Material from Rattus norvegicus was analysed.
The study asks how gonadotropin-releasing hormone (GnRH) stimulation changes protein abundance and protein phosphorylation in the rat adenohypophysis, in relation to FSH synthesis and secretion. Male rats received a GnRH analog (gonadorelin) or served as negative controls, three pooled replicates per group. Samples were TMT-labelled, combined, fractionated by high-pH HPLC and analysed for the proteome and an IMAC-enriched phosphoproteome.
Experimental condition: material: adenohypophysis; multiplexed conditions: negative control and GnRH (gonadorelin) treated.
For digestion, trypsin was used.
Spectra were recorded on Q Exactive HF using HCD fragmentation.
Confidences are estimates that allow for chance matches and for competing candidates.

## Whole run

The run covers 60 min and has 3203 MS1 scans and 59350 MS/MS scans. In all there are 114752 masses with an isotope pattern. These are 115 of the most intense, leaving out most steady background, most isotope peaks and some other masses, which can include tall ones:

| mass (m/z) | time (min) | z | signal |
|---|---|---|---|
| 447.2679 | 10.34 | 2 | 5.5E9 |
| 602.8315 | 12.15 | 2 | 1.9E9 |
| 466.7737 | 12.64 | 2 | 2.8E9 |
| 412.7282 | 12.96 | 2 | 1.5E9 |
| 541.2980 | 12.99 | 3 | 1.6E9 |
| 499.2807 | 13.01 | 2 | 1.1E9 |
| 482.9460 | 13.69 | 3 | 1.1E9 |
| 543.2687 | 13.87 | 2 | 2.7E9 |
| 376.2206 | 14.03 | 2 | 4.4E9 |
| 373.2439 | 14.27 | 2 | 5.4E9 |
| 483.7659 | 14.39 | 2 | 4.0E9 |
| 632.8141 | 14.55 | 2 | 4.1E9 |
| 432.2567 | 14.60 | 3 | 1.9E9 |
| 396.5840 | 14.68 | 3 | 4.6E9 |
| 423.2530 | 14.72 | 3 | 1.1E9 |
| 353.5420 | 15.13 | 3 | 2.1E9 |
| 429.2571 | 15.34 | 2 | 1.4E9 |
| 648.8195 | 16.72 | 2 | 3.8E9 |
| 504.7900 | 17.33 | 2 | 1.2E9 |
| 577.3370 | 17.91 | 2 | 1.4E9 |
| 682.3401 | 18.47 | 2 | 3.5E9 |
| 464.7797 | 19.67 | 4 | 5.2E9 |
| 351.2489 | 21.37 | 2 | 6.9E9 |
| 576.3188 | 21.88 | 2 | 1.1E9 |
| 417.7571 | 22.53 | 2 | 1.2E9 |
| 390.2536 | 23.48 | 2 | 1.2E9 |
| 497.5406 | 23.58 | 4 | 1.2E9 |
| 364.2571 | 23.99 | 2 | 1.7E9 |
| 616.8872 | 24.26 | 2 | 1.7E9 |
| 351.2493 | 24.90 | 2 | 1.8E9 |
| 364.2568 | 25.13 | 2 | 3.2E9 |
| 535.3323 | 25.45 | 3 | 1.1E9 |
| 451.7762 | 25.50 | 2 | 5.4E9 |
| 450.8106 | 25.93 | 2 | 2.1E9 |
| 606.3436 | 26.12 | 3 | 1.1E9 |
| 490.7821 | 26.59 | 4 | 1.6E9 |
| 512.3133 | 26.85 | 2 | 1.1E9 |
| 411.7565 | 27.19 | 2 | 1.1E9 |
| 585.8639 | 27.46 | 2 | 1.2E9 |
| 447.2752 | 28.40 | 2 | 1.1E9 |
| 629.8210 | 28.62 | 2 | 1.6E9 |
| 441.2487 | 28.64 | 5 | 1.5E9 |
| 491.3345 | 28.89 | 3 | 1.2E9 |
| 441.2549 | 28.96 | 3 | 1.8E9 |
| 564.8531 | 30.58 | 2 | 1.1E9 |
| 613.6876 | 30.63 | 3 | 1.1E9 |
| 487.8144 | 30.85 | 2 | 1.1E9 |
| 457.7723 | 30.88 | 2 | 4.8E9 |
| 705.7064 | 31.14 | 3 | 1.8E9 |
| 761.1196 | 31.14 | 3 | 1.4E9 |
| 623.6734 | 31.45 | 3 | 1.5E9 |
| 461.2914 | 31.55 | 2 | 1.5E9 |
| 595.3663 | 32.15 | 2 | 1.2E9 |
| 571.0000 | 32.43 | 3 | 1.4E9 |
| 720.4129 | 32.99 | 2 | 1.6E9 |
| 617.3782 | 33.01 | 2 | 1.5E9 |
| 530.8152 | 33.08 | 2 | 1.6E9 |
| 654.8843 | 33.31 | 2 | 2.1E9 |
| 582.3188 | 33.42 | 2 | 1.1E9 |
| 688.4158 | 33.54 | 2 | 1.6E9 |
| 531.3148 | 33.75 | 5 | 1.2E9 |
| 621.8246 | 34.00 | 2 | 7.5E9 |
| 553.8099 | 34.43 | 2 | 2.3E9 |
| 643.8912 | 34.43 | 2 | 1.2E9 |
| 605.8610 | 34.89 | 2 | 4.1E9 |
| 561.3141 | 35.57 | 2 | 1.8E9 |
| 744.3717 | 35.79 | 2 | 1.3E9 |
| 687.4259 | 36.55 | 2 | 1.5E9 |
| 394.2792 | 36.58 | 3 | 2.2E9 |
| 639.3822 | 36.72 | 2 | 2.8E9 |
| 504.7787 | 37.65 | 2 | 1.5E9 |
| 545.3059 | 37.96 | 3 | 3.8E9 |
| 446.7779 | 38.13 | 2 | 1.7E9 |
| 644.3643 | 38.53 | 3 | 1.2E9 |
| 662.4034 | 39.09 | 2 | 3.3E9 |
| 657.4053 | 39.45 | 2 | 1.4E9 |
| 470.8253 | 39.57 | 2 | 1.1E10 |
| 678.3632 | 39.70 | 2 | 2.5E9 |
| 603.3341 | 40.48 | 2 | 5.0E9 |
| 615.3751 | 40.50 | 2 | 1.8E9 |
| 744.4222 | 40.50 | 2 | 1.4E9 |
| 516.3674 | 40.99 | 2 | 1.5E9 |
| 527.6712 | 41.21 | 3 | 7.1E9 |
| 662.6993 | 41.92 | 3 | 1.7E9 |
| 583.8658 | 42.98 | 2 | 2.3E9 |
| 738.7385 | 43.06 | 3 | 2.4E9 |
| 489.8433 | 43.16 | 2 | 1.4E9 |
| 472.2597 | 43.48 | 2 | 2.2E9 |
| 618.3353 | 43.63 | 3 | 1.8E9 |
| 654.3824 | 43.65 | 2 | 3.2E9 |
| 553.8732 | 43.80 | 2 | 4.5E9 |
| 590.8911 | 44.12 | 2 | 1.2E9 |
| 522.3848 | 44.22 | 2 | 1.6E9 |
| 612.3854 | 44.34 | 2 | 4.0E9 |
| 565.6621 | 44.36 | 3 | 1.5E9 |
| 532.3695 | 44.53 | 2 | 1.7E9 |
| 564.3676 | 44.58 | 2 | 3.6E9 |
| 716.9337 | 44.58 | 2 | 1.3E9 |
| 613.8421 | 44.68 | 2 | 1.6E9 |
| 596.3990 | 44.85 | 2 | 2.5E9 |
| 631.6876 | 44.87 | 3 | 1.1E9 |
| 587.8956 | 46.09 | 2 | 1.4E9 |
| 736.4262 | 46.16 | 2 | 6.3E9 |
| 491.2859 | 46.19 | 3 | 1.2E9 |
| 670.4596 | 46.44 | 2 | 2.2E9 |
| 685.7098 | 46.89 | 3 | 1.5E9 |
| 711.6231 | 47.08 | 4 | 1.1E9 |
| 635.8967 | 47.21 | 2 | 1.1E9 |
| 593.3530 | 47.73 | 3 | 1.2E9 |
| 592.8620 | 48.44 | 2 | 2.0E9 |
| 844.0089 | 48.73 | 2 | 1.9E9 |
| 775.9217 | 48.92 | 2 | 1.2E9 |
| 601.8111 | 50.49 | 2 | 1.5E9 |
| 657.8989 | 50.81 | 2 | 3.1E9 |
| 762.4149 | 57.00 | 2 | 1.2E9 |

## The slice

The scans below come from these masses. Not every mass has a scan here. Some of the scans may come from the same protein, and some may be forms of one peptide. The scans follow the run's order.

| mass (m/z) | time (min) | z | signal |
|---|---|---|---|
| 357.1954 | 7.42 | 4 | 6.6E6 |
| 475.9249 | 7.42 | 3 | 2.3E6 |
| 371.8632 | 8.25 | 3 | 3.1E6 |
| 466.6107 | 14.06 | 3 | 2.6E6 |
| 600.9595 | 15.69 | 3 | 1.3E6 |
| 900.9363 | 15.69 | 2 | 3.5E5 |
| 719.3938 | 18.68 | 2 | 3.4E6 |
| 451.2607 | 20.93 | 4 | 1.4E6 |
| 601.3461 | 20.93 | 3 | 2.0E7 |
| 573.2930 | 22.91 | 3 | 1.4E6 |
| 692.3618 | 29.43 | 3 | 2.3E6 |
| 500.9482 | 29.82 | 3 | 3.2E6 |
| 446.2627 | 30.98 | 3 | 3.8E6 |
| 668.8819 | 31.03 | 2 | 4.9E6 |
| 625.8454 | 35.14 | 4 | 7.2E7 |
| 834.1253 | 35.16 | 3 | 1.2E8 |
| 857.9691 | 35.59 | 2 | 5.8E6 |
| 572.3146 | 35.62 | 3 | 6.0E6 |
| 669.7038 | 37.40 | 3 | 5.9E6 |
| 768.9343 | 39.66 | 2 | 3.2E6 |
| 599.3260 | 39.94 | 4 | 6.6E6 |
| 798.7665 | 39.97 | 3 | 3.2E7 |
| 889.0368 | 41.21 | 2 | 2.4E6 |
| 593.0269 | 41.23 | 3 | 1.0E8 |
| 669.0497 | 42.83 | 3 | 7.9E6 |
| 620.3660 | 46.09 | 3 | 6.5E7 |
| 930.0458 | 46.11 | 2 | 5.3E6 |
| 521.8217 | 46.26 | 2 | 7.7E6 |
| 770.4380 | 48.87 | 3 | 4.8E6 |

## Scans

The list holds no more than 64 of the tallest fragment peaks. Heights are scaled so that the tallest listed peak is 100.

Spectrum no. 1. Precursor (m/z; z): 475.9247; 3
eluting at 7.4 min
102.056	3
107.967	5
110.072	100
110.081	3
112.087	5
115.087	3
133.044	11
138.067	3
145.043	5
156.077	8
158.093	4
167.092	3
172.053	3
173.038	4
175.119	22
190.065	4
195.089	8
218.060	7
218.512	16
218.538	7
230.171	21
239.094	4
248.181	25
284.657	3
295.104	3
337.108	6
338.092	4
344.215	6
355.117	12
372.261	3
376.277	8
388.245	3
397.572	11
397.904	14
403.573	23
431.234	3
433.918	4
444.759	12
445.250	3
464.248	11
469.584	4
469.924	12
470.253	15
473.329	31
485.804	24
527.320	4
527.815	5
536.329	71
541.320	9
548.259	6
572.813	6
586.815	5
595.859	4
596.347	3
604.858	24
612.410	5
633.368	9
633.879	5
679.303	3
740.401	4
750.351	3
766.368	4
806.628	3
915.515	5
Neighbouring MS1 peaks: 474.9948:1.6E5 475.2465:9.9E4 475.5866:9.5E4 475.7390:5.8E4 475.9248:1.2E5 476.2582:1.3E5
Candidate: C[Carbamidomethyl]GHTNNLRPK[TMT6plex], very high
Annotated peaks: 110.072 Imm-H, 536.329 y7 2+, 473.329 y2, 604.858 y8 2+, 485.804 y6 2+, 403.573 y8 3+, 230.171 cleaved tag, 470.253 p-NH3 3+, 469.924 p-H2O 3+, 355.117 b3, 133.044 a1, 633.368 y9 2+, 376.277 y1, 195.089 int GH, 218.060 b2, 337.108 b3-H2O, 527.815 y7-NH3 2+, 612.410 y3-NH3, 112.087 Imm-R-NH3, 527.320 y7-H2O 2+, 190.065 a2, 596.347 y8-NH3 2+, 167.092 int GH-CO

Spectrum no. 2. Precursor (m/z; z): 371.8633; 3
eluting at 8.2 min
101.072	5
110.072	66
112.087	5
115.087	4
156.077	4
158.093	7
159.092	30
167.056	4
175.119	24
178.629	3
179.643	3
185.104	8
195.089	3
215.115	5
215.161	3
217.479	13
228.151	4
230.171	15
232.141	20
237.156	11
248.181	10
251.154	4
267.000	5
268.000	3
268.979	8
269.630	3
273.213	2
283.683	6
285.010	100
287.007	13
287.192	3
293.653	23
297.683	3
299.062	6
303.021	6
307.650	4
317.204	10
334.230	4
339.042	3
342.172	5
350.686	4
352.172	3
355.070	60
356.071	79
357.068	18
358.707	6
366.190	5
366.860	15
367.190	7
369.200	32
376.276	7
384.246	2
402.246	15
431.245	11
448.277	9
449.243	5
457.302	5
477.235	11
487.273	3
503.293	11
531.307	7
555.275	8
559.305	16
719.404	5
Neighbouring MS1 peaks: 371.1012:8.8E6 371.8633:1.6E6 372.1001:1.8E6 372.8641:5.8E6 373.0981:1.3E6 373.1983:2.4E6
Candidate: [TMT6plex]-SNQWHGR, very high
Annotated peaks: 110.072 Imm-H, 369.200 y3, 159.092 Imm-W, 175.119 y1, 232.141 y2, 559.305 b3, 230.171 cleaved tag, 431.245 b2, 317.204 b1, 555.275 y4, 185.104 y3 2+, 531.307 a3, 158.093 y1-NH3, 112.087 Imm-R-NH3, 215.115 y2-NH3, 366.190 p-NH3 3+, 101.072 Imm-Q, 342.172 y5 2+, 352.172 y3-NH3, 269.630 y4-NH3 2+

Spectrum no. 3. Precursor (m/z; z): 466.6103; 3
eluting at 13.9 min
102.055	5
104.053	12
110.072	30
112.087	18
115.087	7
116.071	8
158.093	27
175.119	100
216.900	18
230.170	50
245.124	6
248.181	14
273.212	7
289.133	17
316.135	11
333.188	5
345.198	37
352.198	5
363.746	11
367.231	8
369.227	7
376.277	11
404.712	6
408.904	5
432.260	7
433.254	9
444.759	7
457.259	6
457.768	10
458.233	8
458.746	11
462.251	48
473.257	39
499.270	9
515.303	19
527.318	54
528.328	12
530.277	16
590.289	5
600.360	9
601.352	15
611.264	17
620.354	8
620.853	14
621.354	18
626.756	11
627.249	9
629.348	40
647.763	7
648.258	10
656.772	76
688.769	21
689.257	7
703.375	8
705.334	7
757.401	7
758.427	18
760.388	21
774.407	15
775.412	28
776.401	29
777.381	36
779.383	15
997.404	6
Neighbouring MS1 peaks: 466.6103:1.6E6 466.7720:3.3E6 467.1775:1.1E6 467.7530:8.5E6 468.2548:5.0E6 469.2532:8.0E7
Candidate: [TMT6plex]-DPTEK[TMT6plex]PPR, high
Annotated peaks: 175.119 y1, 527.318 y7 2+, 230.170 cleaved tag, 345.198 b1, 158.093 y1-NH3, 515.303 b5 2+, 112.087 Imm-R-NH3, 363.746 y4 2+, 369.227 y3, 352.198 y3-NH3, 102.055 Imm-E

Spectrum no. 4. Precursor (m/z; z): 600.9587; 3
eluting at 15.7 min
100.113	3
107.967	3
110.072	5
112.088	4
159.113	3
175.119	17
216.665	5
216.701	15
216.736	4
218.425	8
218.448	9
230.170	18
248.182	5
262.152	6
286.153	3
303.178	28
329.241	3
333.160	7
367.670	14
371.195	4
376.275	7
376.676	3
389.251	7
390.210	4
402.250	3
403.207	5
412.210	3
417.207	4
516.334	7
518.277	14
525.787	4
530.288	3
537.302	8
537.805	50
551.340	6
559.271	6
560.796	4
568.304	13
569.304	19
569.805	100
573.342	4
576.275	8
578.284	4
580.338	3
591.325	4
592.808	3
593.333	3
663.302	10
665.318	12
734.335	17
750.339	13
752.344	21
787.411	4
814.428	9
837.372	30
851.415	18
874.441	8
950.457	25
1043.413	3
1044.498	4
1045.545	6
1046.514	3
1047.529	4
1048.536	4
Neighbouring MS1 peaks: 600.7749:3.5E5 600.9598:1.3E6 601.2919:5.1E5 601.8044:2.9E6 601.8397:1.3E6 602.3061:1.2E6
Candidate: [TMT6plex]-SGSGM[Oxidation]SVISSSSADQR, very high
Annotated peaks: 837.372 y8, 303.178 y2, 950.457 y9, 752.344 b6, 851.415 b7, 230.170 cleaved tag, 175.119 y1, 734.335 b6-H2O, 518.277 b4, 750.339 y7, 665.318 b5, 663.302 y6, 576.275 y5, 112.088 Imm-R-NH3, 787.411 b7-CH4SO, 286.153 y2-NH3

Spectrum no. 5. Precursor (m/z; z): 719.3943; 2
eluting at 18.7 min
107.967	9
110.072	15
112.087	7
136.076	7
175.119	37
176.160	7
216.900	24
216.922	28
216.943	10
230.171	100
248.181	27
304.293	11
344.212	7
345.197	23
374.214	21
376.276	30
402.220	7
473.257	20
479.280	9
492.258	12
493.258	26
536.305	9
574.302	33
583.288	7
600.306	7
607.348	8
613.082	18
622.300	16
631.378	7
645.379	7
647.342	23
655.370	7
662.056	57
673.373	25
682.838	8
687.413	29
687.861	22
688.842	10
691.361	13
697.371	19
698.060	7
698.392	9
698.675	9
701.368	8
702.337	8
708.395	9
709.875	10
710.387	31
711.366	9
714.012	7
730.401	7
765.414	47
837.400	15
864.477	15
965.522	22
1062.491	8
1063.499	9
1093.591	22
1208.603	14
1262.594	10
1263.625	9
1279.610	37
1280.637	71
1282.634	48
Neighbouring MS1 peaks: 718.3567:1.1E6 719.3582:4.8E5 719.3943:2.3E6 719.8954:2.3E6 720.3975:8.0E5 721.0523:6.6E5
Candidate: [TMT6plex]-DGATVGTAC[Carbamidomethyl]K[TMT6plex], very high
Annotated peaks: 230.171 cleaved tag, 765.414 y5, 574.302 b4, 710.387 p-H2O 2+, 376.276 y1, 673.373 b5, 345.197 b1, 1093.591 y9, 965.522 y7, 473.257 b3, 864.477 y6, 691.361 y4-NH3, 1063.499 b9 M+1, 536.305 y2, 708.395 y4, 607.348 y3, 1062.491 b9, 402.220 b2, 730.401 b6, 655.370 b5-H2O, 645.379 a5

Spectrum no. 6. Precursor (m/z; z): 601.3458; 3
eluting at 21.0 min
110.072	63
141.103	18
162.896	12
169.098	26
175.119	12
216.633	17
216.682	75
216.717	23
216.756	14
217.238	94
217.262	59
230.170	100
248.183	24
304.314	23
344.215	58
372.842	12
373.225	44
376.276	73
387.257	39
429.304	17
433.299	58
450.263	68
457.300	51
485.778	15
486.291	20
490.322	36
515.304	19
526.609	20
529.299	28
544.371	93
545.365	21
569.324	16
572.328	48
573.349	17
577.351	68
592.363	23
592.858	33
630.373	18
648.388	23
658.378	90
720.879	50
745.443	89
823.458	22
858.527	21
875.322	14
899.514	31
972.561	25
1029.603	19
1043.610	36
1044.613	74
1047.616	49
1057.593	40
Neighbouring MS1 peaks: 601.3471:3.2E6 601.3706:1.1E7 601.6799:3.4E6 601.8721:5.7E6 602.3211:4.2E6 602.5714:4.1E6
Candidate: [TMT6plex]-RLPSTDASPASGGK[TMT6plex], very high
Annotated peaks: 230.170 cleaved tag, 745.443 y6, 376.276 y1, 577.351 y4, 450.263 b6 2+, 433.299 y2, 373.225 y6 2+, 1057.593 b8, 490.322 y3, 899.514 b6, 529.299 b8 2+, 648.388 y5, 630.373 y5-H2O, 485.778 b7 2+

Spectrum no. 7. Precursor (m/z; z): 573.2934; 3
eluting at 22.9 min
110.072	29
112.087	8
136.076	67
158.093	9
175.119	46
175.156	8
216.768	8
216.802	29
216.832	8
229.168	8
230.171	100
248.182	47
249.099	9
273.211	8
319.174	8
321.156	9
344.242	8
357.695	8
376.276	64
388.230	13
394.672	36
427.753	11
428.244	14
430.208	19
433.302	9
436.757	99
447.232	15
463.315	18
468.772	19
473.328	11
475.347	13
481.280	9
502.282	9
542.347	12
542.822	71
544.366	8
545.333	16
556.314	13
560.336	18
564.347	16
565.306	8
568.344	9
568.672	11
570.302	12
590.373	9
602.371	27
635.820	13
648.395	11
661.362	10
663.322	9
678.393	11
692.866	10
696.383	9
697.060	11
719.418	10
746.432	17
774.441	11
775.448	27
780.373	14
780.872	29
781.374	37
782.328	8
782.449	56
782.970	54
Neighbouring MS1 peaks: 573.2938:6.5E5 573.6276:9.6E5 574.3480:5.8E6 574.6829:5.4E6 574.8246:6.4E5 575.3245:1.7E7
Candidate: [TMT6plex]-YNC[Carbamidomethyl]DK[TMT6plex]MIC[Carbamidomethyl]R, high
Annotated peaks: 230.171 cleaved tag, 136.076 Imm-Y, 175.119 y1, 468.772 y5 2+, 635.820 b6 2+, 570.302 b5 2+, 158.093 y1-NH3, 663.322 y8 2+, 782.328 b4, 112.087 Imm-R-NH3

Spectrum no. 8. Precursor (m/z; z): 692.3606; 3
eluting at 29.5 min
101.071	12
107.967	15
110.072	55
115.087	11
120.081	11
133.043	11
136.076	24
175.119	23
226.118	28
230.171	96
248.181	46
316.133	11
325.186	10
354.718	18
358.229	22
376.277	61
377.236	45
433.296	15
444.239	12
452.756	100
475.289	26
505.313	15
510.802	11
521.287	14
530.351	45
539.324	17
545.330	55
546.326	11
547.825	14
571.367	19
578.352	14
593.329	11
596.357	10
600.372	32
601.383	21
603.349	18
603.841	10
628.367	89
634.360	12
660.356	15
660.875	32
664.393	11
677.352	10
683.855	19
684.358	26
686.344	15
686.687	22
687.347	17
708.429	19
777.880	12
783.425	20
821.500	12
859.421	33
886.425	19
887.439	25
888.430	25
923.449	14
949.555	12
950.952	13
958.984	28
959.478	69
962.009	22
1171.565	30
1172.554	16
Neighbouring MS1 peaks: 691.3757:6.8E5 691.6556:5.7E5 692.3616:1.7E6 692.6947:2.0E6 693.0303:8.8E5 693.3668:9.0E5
Candidate: [TMT6plex]-QYYVLC[Carbamidomethyl]N[Deamidated]NREEK[TMT6plex], very high
Annotated peaks: 452.756 y5 2+, 230.171 cleaved tag, 376.277 y1, 859.421 y11 2+, 1171.565 b7, 684.358 b3, 136.076 Imm-Y, 686.687 p-NH3 3+, 358.229 b1, 783.425 b4, 687.347 y9-H2O 2+, 686.344 p-H2O 3+, 505.313 y2, 521.287 b2, 101.071 Imm-Q, 444.239 y5-NH3 2+, 634.360 y3, 777.880 y10 2+, 133.043 Imm-C(cam)

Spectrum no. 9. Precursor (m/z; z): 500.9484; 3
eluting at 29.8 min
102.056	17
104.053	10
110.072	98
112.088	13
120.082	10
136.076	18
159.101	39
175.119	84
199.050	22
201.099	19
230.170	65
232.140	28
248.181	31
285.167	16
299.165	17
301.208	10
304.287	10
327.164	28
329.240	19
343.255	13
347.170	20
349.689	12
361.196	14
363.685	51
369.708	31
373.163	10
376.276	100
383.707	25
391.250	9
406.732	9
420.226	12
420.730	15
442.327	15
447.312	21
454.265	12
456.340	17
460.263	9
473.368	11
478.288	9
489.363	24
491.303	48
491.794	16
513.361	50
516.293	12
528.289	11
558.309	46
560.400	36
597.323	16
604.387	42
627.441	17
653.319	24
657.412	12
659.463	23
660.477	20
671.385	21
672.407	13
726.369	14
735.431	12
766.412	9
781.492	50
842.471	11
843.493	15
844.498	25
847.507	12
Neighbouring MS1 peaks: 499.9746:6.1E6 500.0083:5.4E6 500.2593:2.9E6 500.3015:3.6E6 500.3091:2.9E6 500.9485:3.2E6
Candidate: [TMT6plex]-HN[Deamidated]GNIMLDK[TMT6plex], moderate; [TMT6plex]-HNGN[Deamidated]IMLDK[TMT6plex], very low
Positional isomers that this scan does not fully resolve.
Annotated peaks under the best match: 376.276 y1, 110.072 Imm-H, 230.170 cleaved tag, 491.303 y2, 604.387 y3, 327.164 b4 2+, 383.707 b5 2+, 653.319 b4, 735.431 y4, 454.265 a2, 104.053 Imm-M, 766.412 b5

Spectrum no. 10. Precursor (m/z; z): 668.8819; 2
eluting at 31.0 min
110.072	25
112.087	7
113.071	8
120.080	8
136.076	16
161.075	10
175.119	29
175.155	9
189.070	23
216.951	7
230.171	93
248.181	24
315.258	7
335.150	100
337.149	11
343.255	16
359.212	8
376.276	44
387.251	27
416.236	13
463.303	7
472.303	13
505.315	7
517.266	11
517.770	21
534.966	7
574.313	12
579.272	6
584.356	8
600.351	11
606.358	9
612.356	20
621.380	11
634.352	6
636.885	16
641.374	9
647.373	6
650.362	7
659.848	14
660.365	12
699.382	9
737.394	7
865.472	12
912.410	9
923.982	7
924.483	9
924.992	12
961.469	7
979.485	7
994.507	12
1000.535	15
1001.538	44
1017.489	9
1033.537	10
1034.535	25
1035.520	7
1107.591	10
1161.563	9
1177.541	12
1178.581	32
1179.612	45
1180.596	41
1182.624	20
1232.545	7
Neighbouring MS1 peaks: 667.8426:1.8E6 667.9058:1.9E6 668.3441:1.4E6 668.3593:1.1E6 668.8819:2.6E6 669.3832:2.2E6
Candidate: [TMT6plex]-LEQMTEK[TMT6plex], high
Annotated peaks: 230.171 cleaved tag, 376.276 y1, 343.255 b1, 472.303 b2, 660.365 p-NH3 2+, 994.507 y6, 865.472 y5, 600.351 b3, 606.358 y3, 315.258 a1, 737.394 y4, 961.469 b6, 505.315 y2

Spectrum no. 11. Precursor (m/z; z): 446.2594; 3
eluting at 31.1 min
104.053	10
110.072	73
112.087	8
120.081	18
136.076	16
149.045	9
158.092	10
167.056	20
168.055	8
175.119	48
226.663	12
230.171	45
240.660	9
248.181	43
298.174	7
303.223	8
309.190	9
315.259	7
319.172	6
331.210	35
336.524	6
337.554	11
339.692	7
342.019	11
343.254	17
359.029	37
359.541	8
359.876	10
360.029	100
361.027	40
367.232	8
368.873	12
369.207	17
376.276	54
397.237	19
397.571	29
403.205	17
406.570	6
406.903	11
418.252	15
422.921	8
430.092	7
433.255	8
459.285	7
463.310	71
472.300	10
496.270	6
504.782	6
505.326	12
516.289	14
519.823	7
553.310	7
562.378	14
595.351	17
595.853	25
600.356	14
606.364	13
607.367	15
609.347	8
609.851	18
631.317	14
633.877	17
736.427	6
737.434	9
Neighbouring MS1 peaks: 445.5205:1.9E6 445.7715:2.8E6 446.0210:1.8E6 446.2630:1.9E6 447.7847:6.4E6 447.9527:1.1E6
Same neutral mass as scan 10, in a different charge state and at about the same time. The peaks in common include scan 10's b1, b2, b3, y1 and y3.
Candidate: [TMT6plex]-LEQMTEK[TMT6plex], high
Annotated peaks: 376.276 y1, 230.171 cleaved tag, 369.207 y4 2+, 343.254 b1, 600.356 b3, 606.364 y3, 104.053 Imm-M, 472.300 b2, 315.259 a1

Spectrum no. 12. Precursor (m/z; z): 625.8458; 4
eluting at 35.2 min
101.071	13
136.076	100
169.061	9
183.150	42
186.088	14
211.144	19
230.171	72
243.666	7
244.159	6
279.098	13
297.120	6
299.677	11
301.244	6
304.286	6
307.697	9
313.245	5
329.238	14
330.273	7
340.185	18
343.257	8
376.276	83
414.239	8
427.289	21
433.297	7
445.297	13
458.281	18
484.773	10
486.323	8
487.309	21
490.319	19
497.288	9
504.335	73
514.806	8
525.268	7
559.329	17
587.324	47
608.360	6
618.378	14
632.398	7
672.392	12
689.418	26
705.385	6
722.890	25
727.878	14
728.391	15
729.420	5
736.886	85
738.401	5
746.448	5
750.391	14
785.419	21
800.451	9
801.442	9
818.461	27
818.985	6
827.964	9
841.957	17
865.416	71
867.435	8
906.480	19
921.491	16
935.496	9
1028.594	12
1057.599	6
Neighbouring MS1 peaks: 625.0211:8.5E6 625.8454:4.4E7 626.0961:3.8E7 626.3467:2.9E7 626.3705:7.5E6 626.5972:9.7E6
Candidate: [TMT6plex]-IDEYDYSK[TMT6plex]PIEGQQK[TMT6plex], very high
Annotated peaks: 136.076 Imm-Y, 736.886 b8 2+, 376.276 y1, 504.335 y2, 230.171 cleaved tag, 865.416 b5, 587.324 b3, 183.150 int PI-CO, 818.461 y5, 689.418 y4, 427.289 int SK[TMT6plex]-H2O, 487.309 y2-NH3, 785.419 b9 2+, 211.144 int PI, 906.480 b11 2+, 458.281 b2, 340.185 int PIE, 841.957 b10 2+, 559.329 a3, 727.878 b8-H2O 2+, 750.391 b4, 186.088 int GQ, 279.098 int YD, 101.071 Imm-Q, 445.297 int SK[TMT6plex], 1028.594 y7, 672.392 y4-NH3, 801.442 y5-NH3, 800.451 y5-H2O, 343.257 b1, 486.323 y2-H2O, 514.806 y7 2+, 632.398 y3, 525.268 int PIEGQ, 244.159 y2-NH3 2+, 608.360 int YSK[TMT6plex]

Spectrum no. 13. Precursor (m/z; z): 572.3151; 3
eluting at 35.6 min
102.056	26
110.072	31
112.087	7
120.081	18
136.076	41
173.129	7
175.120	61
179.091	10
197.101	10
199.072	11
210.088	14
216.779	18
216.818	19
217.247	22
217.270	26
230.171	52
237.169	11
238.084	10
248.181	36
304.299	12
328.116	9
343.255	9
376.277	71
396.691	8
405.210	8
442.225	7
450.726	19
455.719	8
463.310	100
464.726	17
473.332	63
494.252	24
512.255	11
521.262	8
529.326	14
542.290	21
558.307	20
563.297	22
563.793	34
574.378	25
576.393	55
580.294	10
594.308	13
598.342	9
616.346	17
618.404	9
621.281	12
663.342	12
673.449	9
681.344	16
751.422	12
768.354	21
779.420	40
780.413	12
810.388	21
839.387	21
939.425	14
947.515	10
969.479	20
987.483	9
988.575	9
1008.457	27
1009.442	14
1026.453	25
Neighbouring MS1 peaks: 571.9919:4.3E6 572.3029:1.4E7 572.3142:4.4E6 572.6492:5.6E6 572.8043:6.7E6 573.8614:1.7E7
Candidate: [TMT6plex]-YSNSEESLLSK[TMT6plex], very high
Annotated peaks: 463.310 y2, 376.277 y1, 576.393 y3, 230.171 cleaved tag, 136.076 Imm-Y, 1008.457 b7-H2O, 102.056 Imm-E, 1026.453 b7, 810.388 b5, 681.344 b4, 939.425 b6, 1009.442 b7-NH3, 594.308 b3, 663.342 b4-H2O

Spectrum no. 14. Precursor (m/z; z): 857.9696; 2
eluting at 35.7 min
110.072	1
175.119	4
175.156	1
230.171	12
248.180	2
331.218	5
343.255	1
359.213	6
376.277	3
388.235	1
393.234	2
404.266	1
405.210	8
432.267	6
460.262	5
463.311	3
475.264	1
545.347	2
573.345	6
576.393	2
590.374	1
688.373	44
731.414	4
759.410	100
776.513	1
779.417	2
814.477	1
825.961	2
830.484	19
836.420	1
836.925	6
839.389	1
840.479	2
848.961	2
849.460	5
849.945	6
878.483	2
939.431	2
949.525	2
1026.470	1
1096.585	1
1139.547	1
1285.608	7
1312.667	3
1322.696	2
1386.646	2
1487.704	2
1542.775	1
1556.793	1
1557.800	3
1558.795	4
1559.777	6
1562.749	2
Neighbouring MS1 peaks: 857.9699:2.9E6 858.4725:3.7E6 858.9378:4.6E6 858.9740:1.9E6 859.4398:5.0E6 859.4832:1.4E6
The same neutral mass as scan 13, at another charge and at about the same time. Recurring here: scan 13's b6, b7, y1, y2 and y3.
Candidate: [TMT6plex]-YSNSEESLLSK[TMT6plex], high
Annotated peaks: 230.171 cleaved tag, 849.460 p-NH3 2+, 376.277 y1, 463.311 y2, 393.234 b1, 848.961 p-H2O 2+, 576.393 y3, 939.431 b6, 1322.696 y10, 776.513 y5, 1139.547 b8, 1026.470 b7

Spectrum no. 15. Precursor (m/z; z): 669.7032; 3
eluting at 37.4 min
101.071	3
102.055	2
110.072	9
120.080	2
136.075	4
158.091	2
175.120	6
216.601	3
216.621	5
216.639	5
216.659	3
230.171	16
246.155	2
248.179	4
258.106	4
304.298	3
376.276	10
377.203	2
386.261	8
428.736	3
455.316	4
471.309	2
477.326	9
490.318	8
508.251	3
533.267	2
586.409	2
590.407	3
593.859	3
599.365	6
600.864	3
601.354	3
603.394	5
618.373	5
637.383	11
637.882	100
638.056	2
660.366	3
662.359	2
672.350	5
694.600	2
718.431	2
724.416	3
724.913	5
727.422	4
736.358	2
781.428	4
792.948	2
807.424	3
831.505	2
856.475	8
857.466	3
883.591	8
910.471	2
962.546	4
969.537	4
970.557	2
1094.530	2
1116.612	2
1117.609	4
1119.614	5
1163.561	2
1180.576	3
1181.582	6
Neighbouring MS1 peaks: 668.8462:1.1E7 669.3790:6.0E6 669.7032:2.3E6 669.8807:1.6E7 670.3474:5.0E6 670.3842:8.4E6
Candidate: [TMT6plex]-QLQQELQEYQNK[TMT6plex], very high
Annotated peaks: 230.171 cleaved tag, 376.276 y1, 490.318 y2, 856.475 b5, 599.365 b3, 618.373 y3, 136.075 Imm-Y, 781.428 y4, 727.422 b4, 969.537 b6, 601.354 y3-NH3, 101.071 Imm-Q, 910.471 y5, 471.309 b2, 102.055 Imm-E

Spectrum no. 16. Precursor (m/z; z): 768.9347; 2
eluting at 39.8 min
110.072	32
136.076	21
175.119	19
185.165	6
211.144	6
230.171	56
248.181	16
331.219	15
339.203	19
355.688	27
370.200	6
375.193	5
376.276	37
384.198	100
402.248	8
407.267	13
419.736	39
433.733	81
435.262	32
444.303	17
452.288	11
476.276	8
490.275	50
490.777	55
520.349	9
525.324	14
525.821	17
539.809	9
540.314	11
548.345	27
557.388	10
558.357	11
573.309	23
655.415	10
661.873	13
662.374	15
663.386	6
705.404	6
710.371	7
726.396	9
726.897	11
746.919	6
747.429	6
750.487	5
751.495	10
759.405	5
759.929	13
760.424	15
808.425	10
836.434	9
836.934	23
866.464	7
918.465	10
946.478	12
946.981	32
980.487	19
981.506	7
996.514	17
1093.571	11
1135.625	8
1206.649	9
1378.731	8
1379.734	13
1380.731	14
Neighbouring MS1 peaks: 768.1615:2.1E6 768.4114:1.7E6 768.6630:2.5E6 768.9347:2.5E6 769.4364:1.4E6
Candidate: [TMT6plex]-TLIGYSAAELNR, high
Annotated peaks: 230.171 cleaved tag, 136.076 Imm-Y, 175.119 y1, 980.487 y9, 444.303 b2, 760.424 p-NH3 2+, 331.219 b1, 759.929 p-H2O 2+, 1093.571 y10, 557.388 b3, 1206.649 y11, 1135.625 b9, 402.248 y3

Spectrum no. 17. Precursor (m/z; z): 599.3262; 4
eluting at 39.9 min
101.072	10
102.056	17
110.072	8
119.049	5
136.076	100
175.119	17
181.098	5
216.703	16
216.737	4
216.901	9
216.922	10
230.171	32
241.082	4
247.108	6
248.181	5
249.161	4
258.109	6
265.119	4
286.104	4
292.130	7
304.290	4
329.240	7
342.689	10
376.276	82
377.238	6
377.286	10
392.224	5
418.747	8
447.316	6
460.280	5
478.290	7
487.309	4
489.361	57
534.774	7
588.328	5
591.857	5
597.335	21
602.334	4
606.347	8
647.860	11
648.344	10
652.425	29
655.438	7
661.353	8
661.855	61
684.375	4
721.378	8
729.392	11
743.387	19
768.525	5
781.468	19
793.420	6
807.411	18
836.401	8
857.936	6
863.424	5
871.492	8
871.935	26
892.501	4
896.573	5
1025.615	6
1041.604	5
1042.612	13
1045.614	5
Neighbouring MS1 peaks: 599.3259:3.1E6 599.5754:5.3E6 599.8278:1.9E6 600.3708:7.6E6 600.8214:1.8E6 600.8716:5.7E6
Candidate: [TMT6plex]-FTQDDK[TMT6plex]EYQEYLK[TMT6plex], very high
Annotated peaks: 136.076 Imm-Y, 376.276 y1, 661.855 b7 2+, 489.361 y2, 230.171 cleaved tag, 652.425 y3, 871.935 b10 2+, 597.335 b6 2+, 781.468 y4, 743.387 b8 2+, 807.411 b9 2+, 102.056 Imm-E, 101.072 Imm-Q, 721.378 b4, 606.347 b3, 836.401 b5, 292.130 int YQ, 478.290 b2, 258.109 int QE, 377.238 b1, 863.424 b10-NH3 2+, 460.280 b2-H2O, 892.501 y5-NH3, 602.334 int DK[TMT6plex]E, 487.309 int K[TMT6plex]E

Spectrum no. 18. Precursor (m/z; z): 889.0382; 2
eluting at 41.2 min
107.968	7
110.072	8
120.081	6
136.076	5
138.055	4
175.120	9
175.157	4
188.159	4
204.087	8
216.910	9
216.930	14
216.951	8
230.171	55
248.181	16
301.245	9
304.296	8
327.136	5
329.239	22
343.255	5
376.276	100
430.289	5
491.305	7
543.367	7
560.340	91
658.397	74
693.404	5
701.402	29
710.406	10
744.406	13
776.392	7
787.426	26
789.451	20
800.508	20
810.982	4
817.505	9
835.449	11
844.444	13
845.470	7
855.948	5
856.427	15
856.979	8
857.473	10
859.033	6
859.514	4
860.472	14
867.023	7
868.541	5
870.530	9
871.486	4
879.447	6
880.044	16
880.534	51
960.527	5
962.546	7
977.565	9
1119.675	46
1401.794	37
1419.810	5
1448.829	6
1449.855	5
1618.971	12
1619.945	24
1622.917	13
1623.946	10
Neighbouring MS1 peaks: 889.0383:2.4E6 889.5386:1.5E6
Candidate: [TMT6plex]-VTLDYRPVIDK[TMT6plex], very high
Annotated peaks: 376.276 y1, 560.340 y7 2+, 658.397 b4, 230.171 cleaved tag, 1119.675 y7, 1401.794 b10, 701.402 b10 2+, 329.239 b1, 800.508 y5, 977.565 b6, 301.245 a1, 491.305 y2, 543.367 b3, 1448.829 y10, 136.076 Imm-Y, 430.289 b2, 960.527 b6-NH3

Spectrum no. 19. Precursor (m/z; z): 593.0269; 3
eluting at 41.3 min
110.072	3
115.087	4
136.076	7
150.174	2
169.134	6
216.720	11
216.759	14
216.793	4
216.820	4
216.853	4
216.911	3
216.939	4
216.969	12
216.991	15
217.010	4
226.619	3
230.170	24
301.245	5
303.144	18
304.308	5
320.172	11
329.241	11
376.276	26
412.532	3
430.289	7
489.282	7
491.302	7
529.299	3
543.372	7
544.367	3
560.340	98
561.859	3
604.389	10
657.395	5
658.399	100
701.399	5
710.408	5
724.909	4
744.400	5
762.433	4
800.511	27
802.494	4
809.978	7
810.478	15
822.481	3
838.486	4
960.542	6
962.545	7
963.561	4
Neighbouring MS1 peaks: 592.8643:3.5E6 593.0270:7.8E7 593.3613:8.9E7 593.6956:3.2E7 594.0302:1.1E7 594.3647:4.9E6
Same neutral mass as scan 18, at another charge and at about the same time. Recurring here: that scan's b2, b3, b4, b10 2+, y1, y2, y5 and y7 2+.
Candidate: [TMT6plex]-VTLDYRPVIDK[TMT6plex], very high
Annotated peaks: 658.399 b4, 560.340 y7 2+, 800.511 y5, 376.276 y1, 230.170 cleaved tag, 329.241 b1, 320.172 int YR, 604.389 y3, 136.076 Imm-Y, 430.289 b2, 489.282 b6 2+, 491.302 y2, 543.372 b3, 960.542 b6-NH3, 701.399 b10 2+, 301.245 a1, 724.909 y10 2+, 529.299 b7-NH3 2+

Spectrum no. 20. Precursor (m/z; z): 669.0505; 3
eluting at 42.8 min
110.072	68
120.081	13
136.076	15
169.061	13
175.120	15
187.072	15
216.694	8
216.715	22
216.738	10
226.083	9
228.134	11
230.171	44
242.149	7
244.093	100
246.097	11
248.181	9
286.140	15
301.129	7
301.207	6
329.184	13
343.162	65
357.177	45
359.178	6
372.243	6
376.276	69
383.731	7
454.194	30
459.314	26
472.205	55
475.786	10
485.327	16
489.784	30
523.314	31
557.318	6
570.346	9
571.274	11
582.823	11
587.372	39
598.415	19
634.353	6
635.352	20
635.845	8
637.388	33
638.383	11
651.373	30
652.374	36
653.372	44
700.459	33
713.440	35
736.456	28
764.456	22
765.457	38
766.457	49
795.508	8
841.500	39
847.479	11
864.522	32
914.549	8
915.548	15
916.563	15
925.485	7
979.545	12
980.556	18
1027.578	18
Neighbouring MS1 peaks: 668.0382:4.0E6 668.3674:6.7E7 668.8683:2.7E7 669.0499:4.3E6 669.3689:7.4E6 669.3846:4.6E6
Candidate: no confident match

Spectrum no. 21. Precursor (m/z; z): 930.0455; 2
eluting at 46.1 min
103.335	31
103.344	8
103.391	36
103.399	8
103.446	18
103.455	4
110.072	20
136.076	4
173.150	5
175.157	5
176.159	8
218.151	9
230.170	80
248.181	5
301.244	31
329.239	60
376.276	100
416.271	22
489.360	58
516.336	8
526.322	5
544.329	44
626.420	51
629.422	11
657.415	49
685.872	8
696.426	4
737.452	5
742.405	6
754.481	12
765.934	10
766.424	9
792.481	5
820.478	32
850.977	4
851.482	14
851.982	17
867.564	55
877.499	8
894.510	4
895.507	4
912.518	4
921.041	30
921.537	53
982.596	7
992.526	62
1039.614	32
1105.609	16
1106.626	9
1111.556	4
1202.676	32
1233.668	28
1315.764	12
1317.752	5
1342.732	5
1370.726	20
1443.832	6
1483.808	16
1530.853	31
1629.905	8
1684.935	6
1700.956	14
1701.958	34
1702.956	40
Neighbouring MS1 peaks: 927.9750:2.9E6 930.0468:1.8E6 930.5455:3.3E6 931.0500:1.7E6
Candidate: [TMT6plex]-VSQLYGDLQHLK[TMT6plex], very high
Annotated peaks: 376.276 y1, 230.170 cleaved tag, 992.526 b7, 329.239 b1, 489.360 y2, 867.564 y5, 921.537 p-NH3 2+, 626.420 y3, 657.415 b4, 544.329 b3, 1039.614 y7, 820.478 b5, 1202.676 y8, 301.244 a1, 1530.853 y11, 921.041 p-H2O 2+, 1233.668 b9, 416.271 b2, 110.072 Imm-H, 1370.726 b10, 1105.609 b8, 1483.808 b11, 754.481 y4, 1315.764 y9, 629.422 a4, 765.934 y11 2+, 516.336 a3, 685.872 b10 2+, 877.499 b6, 982.596 y6, 1443.832 y10, 742.405 b11 2+, 526.322 b3-H2O, 737.452 y4-NH3, 1342.732 a10, 792.481 a5, 136.076 Imm-Y

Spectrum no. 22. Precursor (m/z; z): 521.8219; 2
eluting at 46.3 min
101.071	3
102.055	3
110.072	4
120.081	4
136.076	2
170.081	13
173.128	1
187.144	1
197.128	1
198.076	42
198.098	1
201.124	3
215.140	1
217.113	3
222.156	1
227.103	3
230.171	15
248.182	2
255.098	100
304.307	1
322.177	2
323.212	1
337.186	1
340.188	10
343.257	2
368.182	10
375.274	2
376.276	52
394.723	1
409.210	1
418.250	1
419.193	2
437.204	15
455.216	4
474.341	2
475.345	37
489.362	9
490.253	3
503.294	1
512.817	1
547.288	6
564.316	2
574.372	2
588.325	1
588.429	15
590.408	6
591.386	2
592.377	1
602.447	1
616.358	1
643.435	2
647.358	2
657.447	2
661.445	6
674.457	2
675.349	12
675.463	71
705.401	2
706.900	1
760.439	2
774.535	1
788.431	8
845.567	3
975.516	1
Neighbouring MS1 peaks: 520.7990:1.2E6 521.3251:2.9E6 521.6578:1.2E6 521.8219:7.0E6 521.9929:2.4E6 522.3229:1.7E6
Candidate: no peptide assigned

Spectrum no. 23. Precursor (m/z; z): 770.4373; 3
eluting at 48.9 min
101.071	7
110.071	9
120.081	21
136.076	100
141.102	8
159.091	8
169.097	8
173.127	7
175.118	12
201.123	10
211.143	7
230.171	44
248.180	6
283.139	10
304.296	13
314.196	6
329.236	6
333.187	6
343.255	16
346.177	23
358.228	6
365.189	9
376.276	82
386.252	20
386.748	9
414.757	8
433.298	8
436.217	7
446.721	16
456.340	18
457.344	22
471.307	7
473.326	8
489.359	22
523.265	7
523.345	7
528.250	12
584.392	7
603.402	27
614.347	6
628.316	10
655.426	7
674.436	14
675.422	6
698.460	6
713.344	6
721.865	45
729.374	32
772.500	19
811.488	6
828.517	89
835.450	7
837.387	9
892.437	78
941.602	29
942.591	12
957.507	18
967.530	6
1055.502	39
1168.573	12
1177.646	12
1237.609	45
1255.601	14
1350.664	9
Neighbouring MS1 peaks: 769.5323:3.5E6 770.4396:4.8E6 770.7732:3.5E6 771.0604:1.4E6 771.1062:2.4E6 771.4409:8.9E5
Candidate: [TMT6plex]-QQQDYYLSILGPANIK[TMT6plex], very high
Annotated peaks: 136.076 Imm-Y, 828.517 y6, 376.276 y1, 892.437 b5, 1237.609 b8-H2O, 230.171 cleaved tag, 1055.502 b6, 729.374 b4, 941.602 y7, 603.402 y3, 489.359 y2, 386.252 y5 2+, 674.436 y4, 1255.601 b8, 1168.573 b7, 283.139 int PAN, 201.123 int LS, 141.102 int PA-CO, 414.757 y6 2+, 169.097 int PA, 173.127 int LS-CO, 101.071 Imm-Q, 471.307 y7 2+, 614.347 b3, 358.228 b1, 967.530 y15-H2O 2+, 811.488 y6-NH3

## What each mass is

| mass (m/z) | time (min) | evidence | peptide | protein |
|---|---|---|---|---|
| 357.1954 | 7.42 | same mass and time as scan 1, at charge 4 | C[Carbamidomethyl]GHTNNLRPK[TMT6plex] | Uba52 |
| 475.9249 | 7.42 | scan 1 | C[Carbamidomethyl]GHTNNLRPK[TMT6plex] | Uba52 |
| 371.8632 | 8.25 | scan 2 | [TMT6plex]-SNQWHGR | Ramac |
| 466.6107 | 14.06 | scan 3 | [TMT6plex]-DPTEK[TMT6plex]PPR | Znf622 |
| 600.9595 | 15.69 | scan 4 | [TMT6plex]-SGSGM[Oxidation]SVISSSSADQR | Itsn1 |
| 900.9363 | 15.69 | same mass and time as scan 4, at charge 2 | [TMT6plex]-SGSGM[Oxidation]SVISSSSADQR | Itsn1 |
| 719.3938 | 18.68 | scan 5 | [TMT6plex]-DGATVGTAC[Carbamidomethyl]K[TMT6plex] | Coro7 |
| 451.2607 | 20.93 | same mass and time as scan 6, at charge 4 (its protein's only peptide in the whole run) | [TMT6plex]-RLPSTDASPASGGK[TMT6plex] | Rab22a (rests on one peptide) |
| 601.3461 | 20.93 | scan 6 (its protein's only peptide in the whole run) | [TMT6plex]-RLPSTDASPASGGK[TMT6plex] | Rab22a (rests on one peptide) |
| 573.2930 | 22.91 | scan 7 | [TMT6plex]-YNC[Carbamidomethyl]DK[TMT6plex]MIC[Carbamidomethyl]R | Uba52 |
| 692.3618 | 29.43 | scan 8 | [TMT6plex]-QYYVLC[Carbamidomethyl]N[Deamidated]NREEK[TMT6plex] | Ddx19b |
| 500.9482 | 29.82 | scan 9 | [TMT6plex]-HN[Deamidated]GNIMLDK[TMT6plex] (site uncertain) | Pi4ka |
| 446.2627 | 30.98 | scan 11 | [TMT6plex]-LEQMTEK[TMT6plex] | Rtf1 |
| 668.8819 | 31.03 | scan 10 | [TMT6plex]-LEQMTEK[TMT6plex] | Rtf1 |
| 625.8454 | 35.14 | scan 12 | [TMT6plex]-IDEYDYSK[TMT6plex]PIEGQQK[TMT6plex] | Sdha |
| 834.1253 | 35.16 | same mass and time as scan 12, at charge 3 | [TMT6plex]-IDEYDYSK[TMT6plex]PIEGQQK[TMT6plex] | Sdha |
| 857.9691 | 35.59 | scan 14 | [TMT6plex]-YSNSEESLLSK[TMT6plex] | Pi4ka |
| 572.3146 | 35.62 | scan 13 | [TMT6plex]-YSNSEESLLSK[TMT6plex] | Pi4ka |
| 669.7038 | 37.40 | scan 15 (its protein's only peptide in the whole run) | [TMT6plex]-QLQQELQEYQNK[TMT6plex] | Itsn2 (rests on one peptide) |
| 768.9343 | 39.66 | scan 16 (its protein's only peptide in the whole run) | [TMT6plex]-TLIGYSAAELNR | Gabpa (rests on one peptide) |
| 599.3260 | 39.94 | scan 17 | [TMT6plex]-FTQDDK[TMT6plex]EYQEYLK[TMT6plex] | Ramac |
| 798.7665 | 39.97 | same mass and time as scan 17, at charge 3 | [TMT6plex]-FTQDDK[TMT6plex]EYQEYLK[TMT6plex] | Ramac |
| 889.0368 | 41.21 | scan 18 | [TMT6plex]-VTLDYRPVIDK[TMT6plex] | Sdha |
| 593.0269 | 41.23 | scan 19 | [TMT6plex]-VTLDYRPVIDK[TMT6plex] | Sdha |
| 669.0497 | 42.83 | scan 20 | unassigned | - |
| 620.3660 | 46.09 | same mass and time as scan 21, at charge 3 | [TMT6plex]-VSQLYGDLQHLK[TMT6plex] | Sdha |
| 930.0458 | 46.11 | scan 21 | [TMT6plex]-VSQLYGDLQHLK[TMT6plex] | Sdha |
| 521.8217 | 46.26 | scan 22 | unassigned | - |
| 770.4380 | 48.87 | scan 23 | [TMT6plex]-QQQDYYLSILGPANIK[TMT6plex] | Usp8 |

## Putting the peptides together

- Scans 1 and 7: 2 peptides of Ubiquitin-ribosomal protein eL40 fusion protein (Uba52, P62986). These scans cover residues 89-97 and 115-124 of its 128 residues.
- Scans 2 and 17: 2 peptides of RNA guanine-7 methyltransferase activating subunit (Ramac, D4AD33). These scans cover residues 19-31 and 79-85 of its 119 residues.
- Scans 9, 13 and 14: 2 peptides of Phosphatidylinositol 4-kinase alpha (Pi4ka, O08662). These scans cover residues 191-201 and 1953-1961 of its 2096 residues.
- Scans 12, 18, 19 and 21: 3 peptides of Succinate dehydrogenase [ubiquinone] flavoprotein subunit, mitochondrial (Sdha, Q920L2). These scans cover residues 531-542, 593-607 and 629-639 of its 656 residues.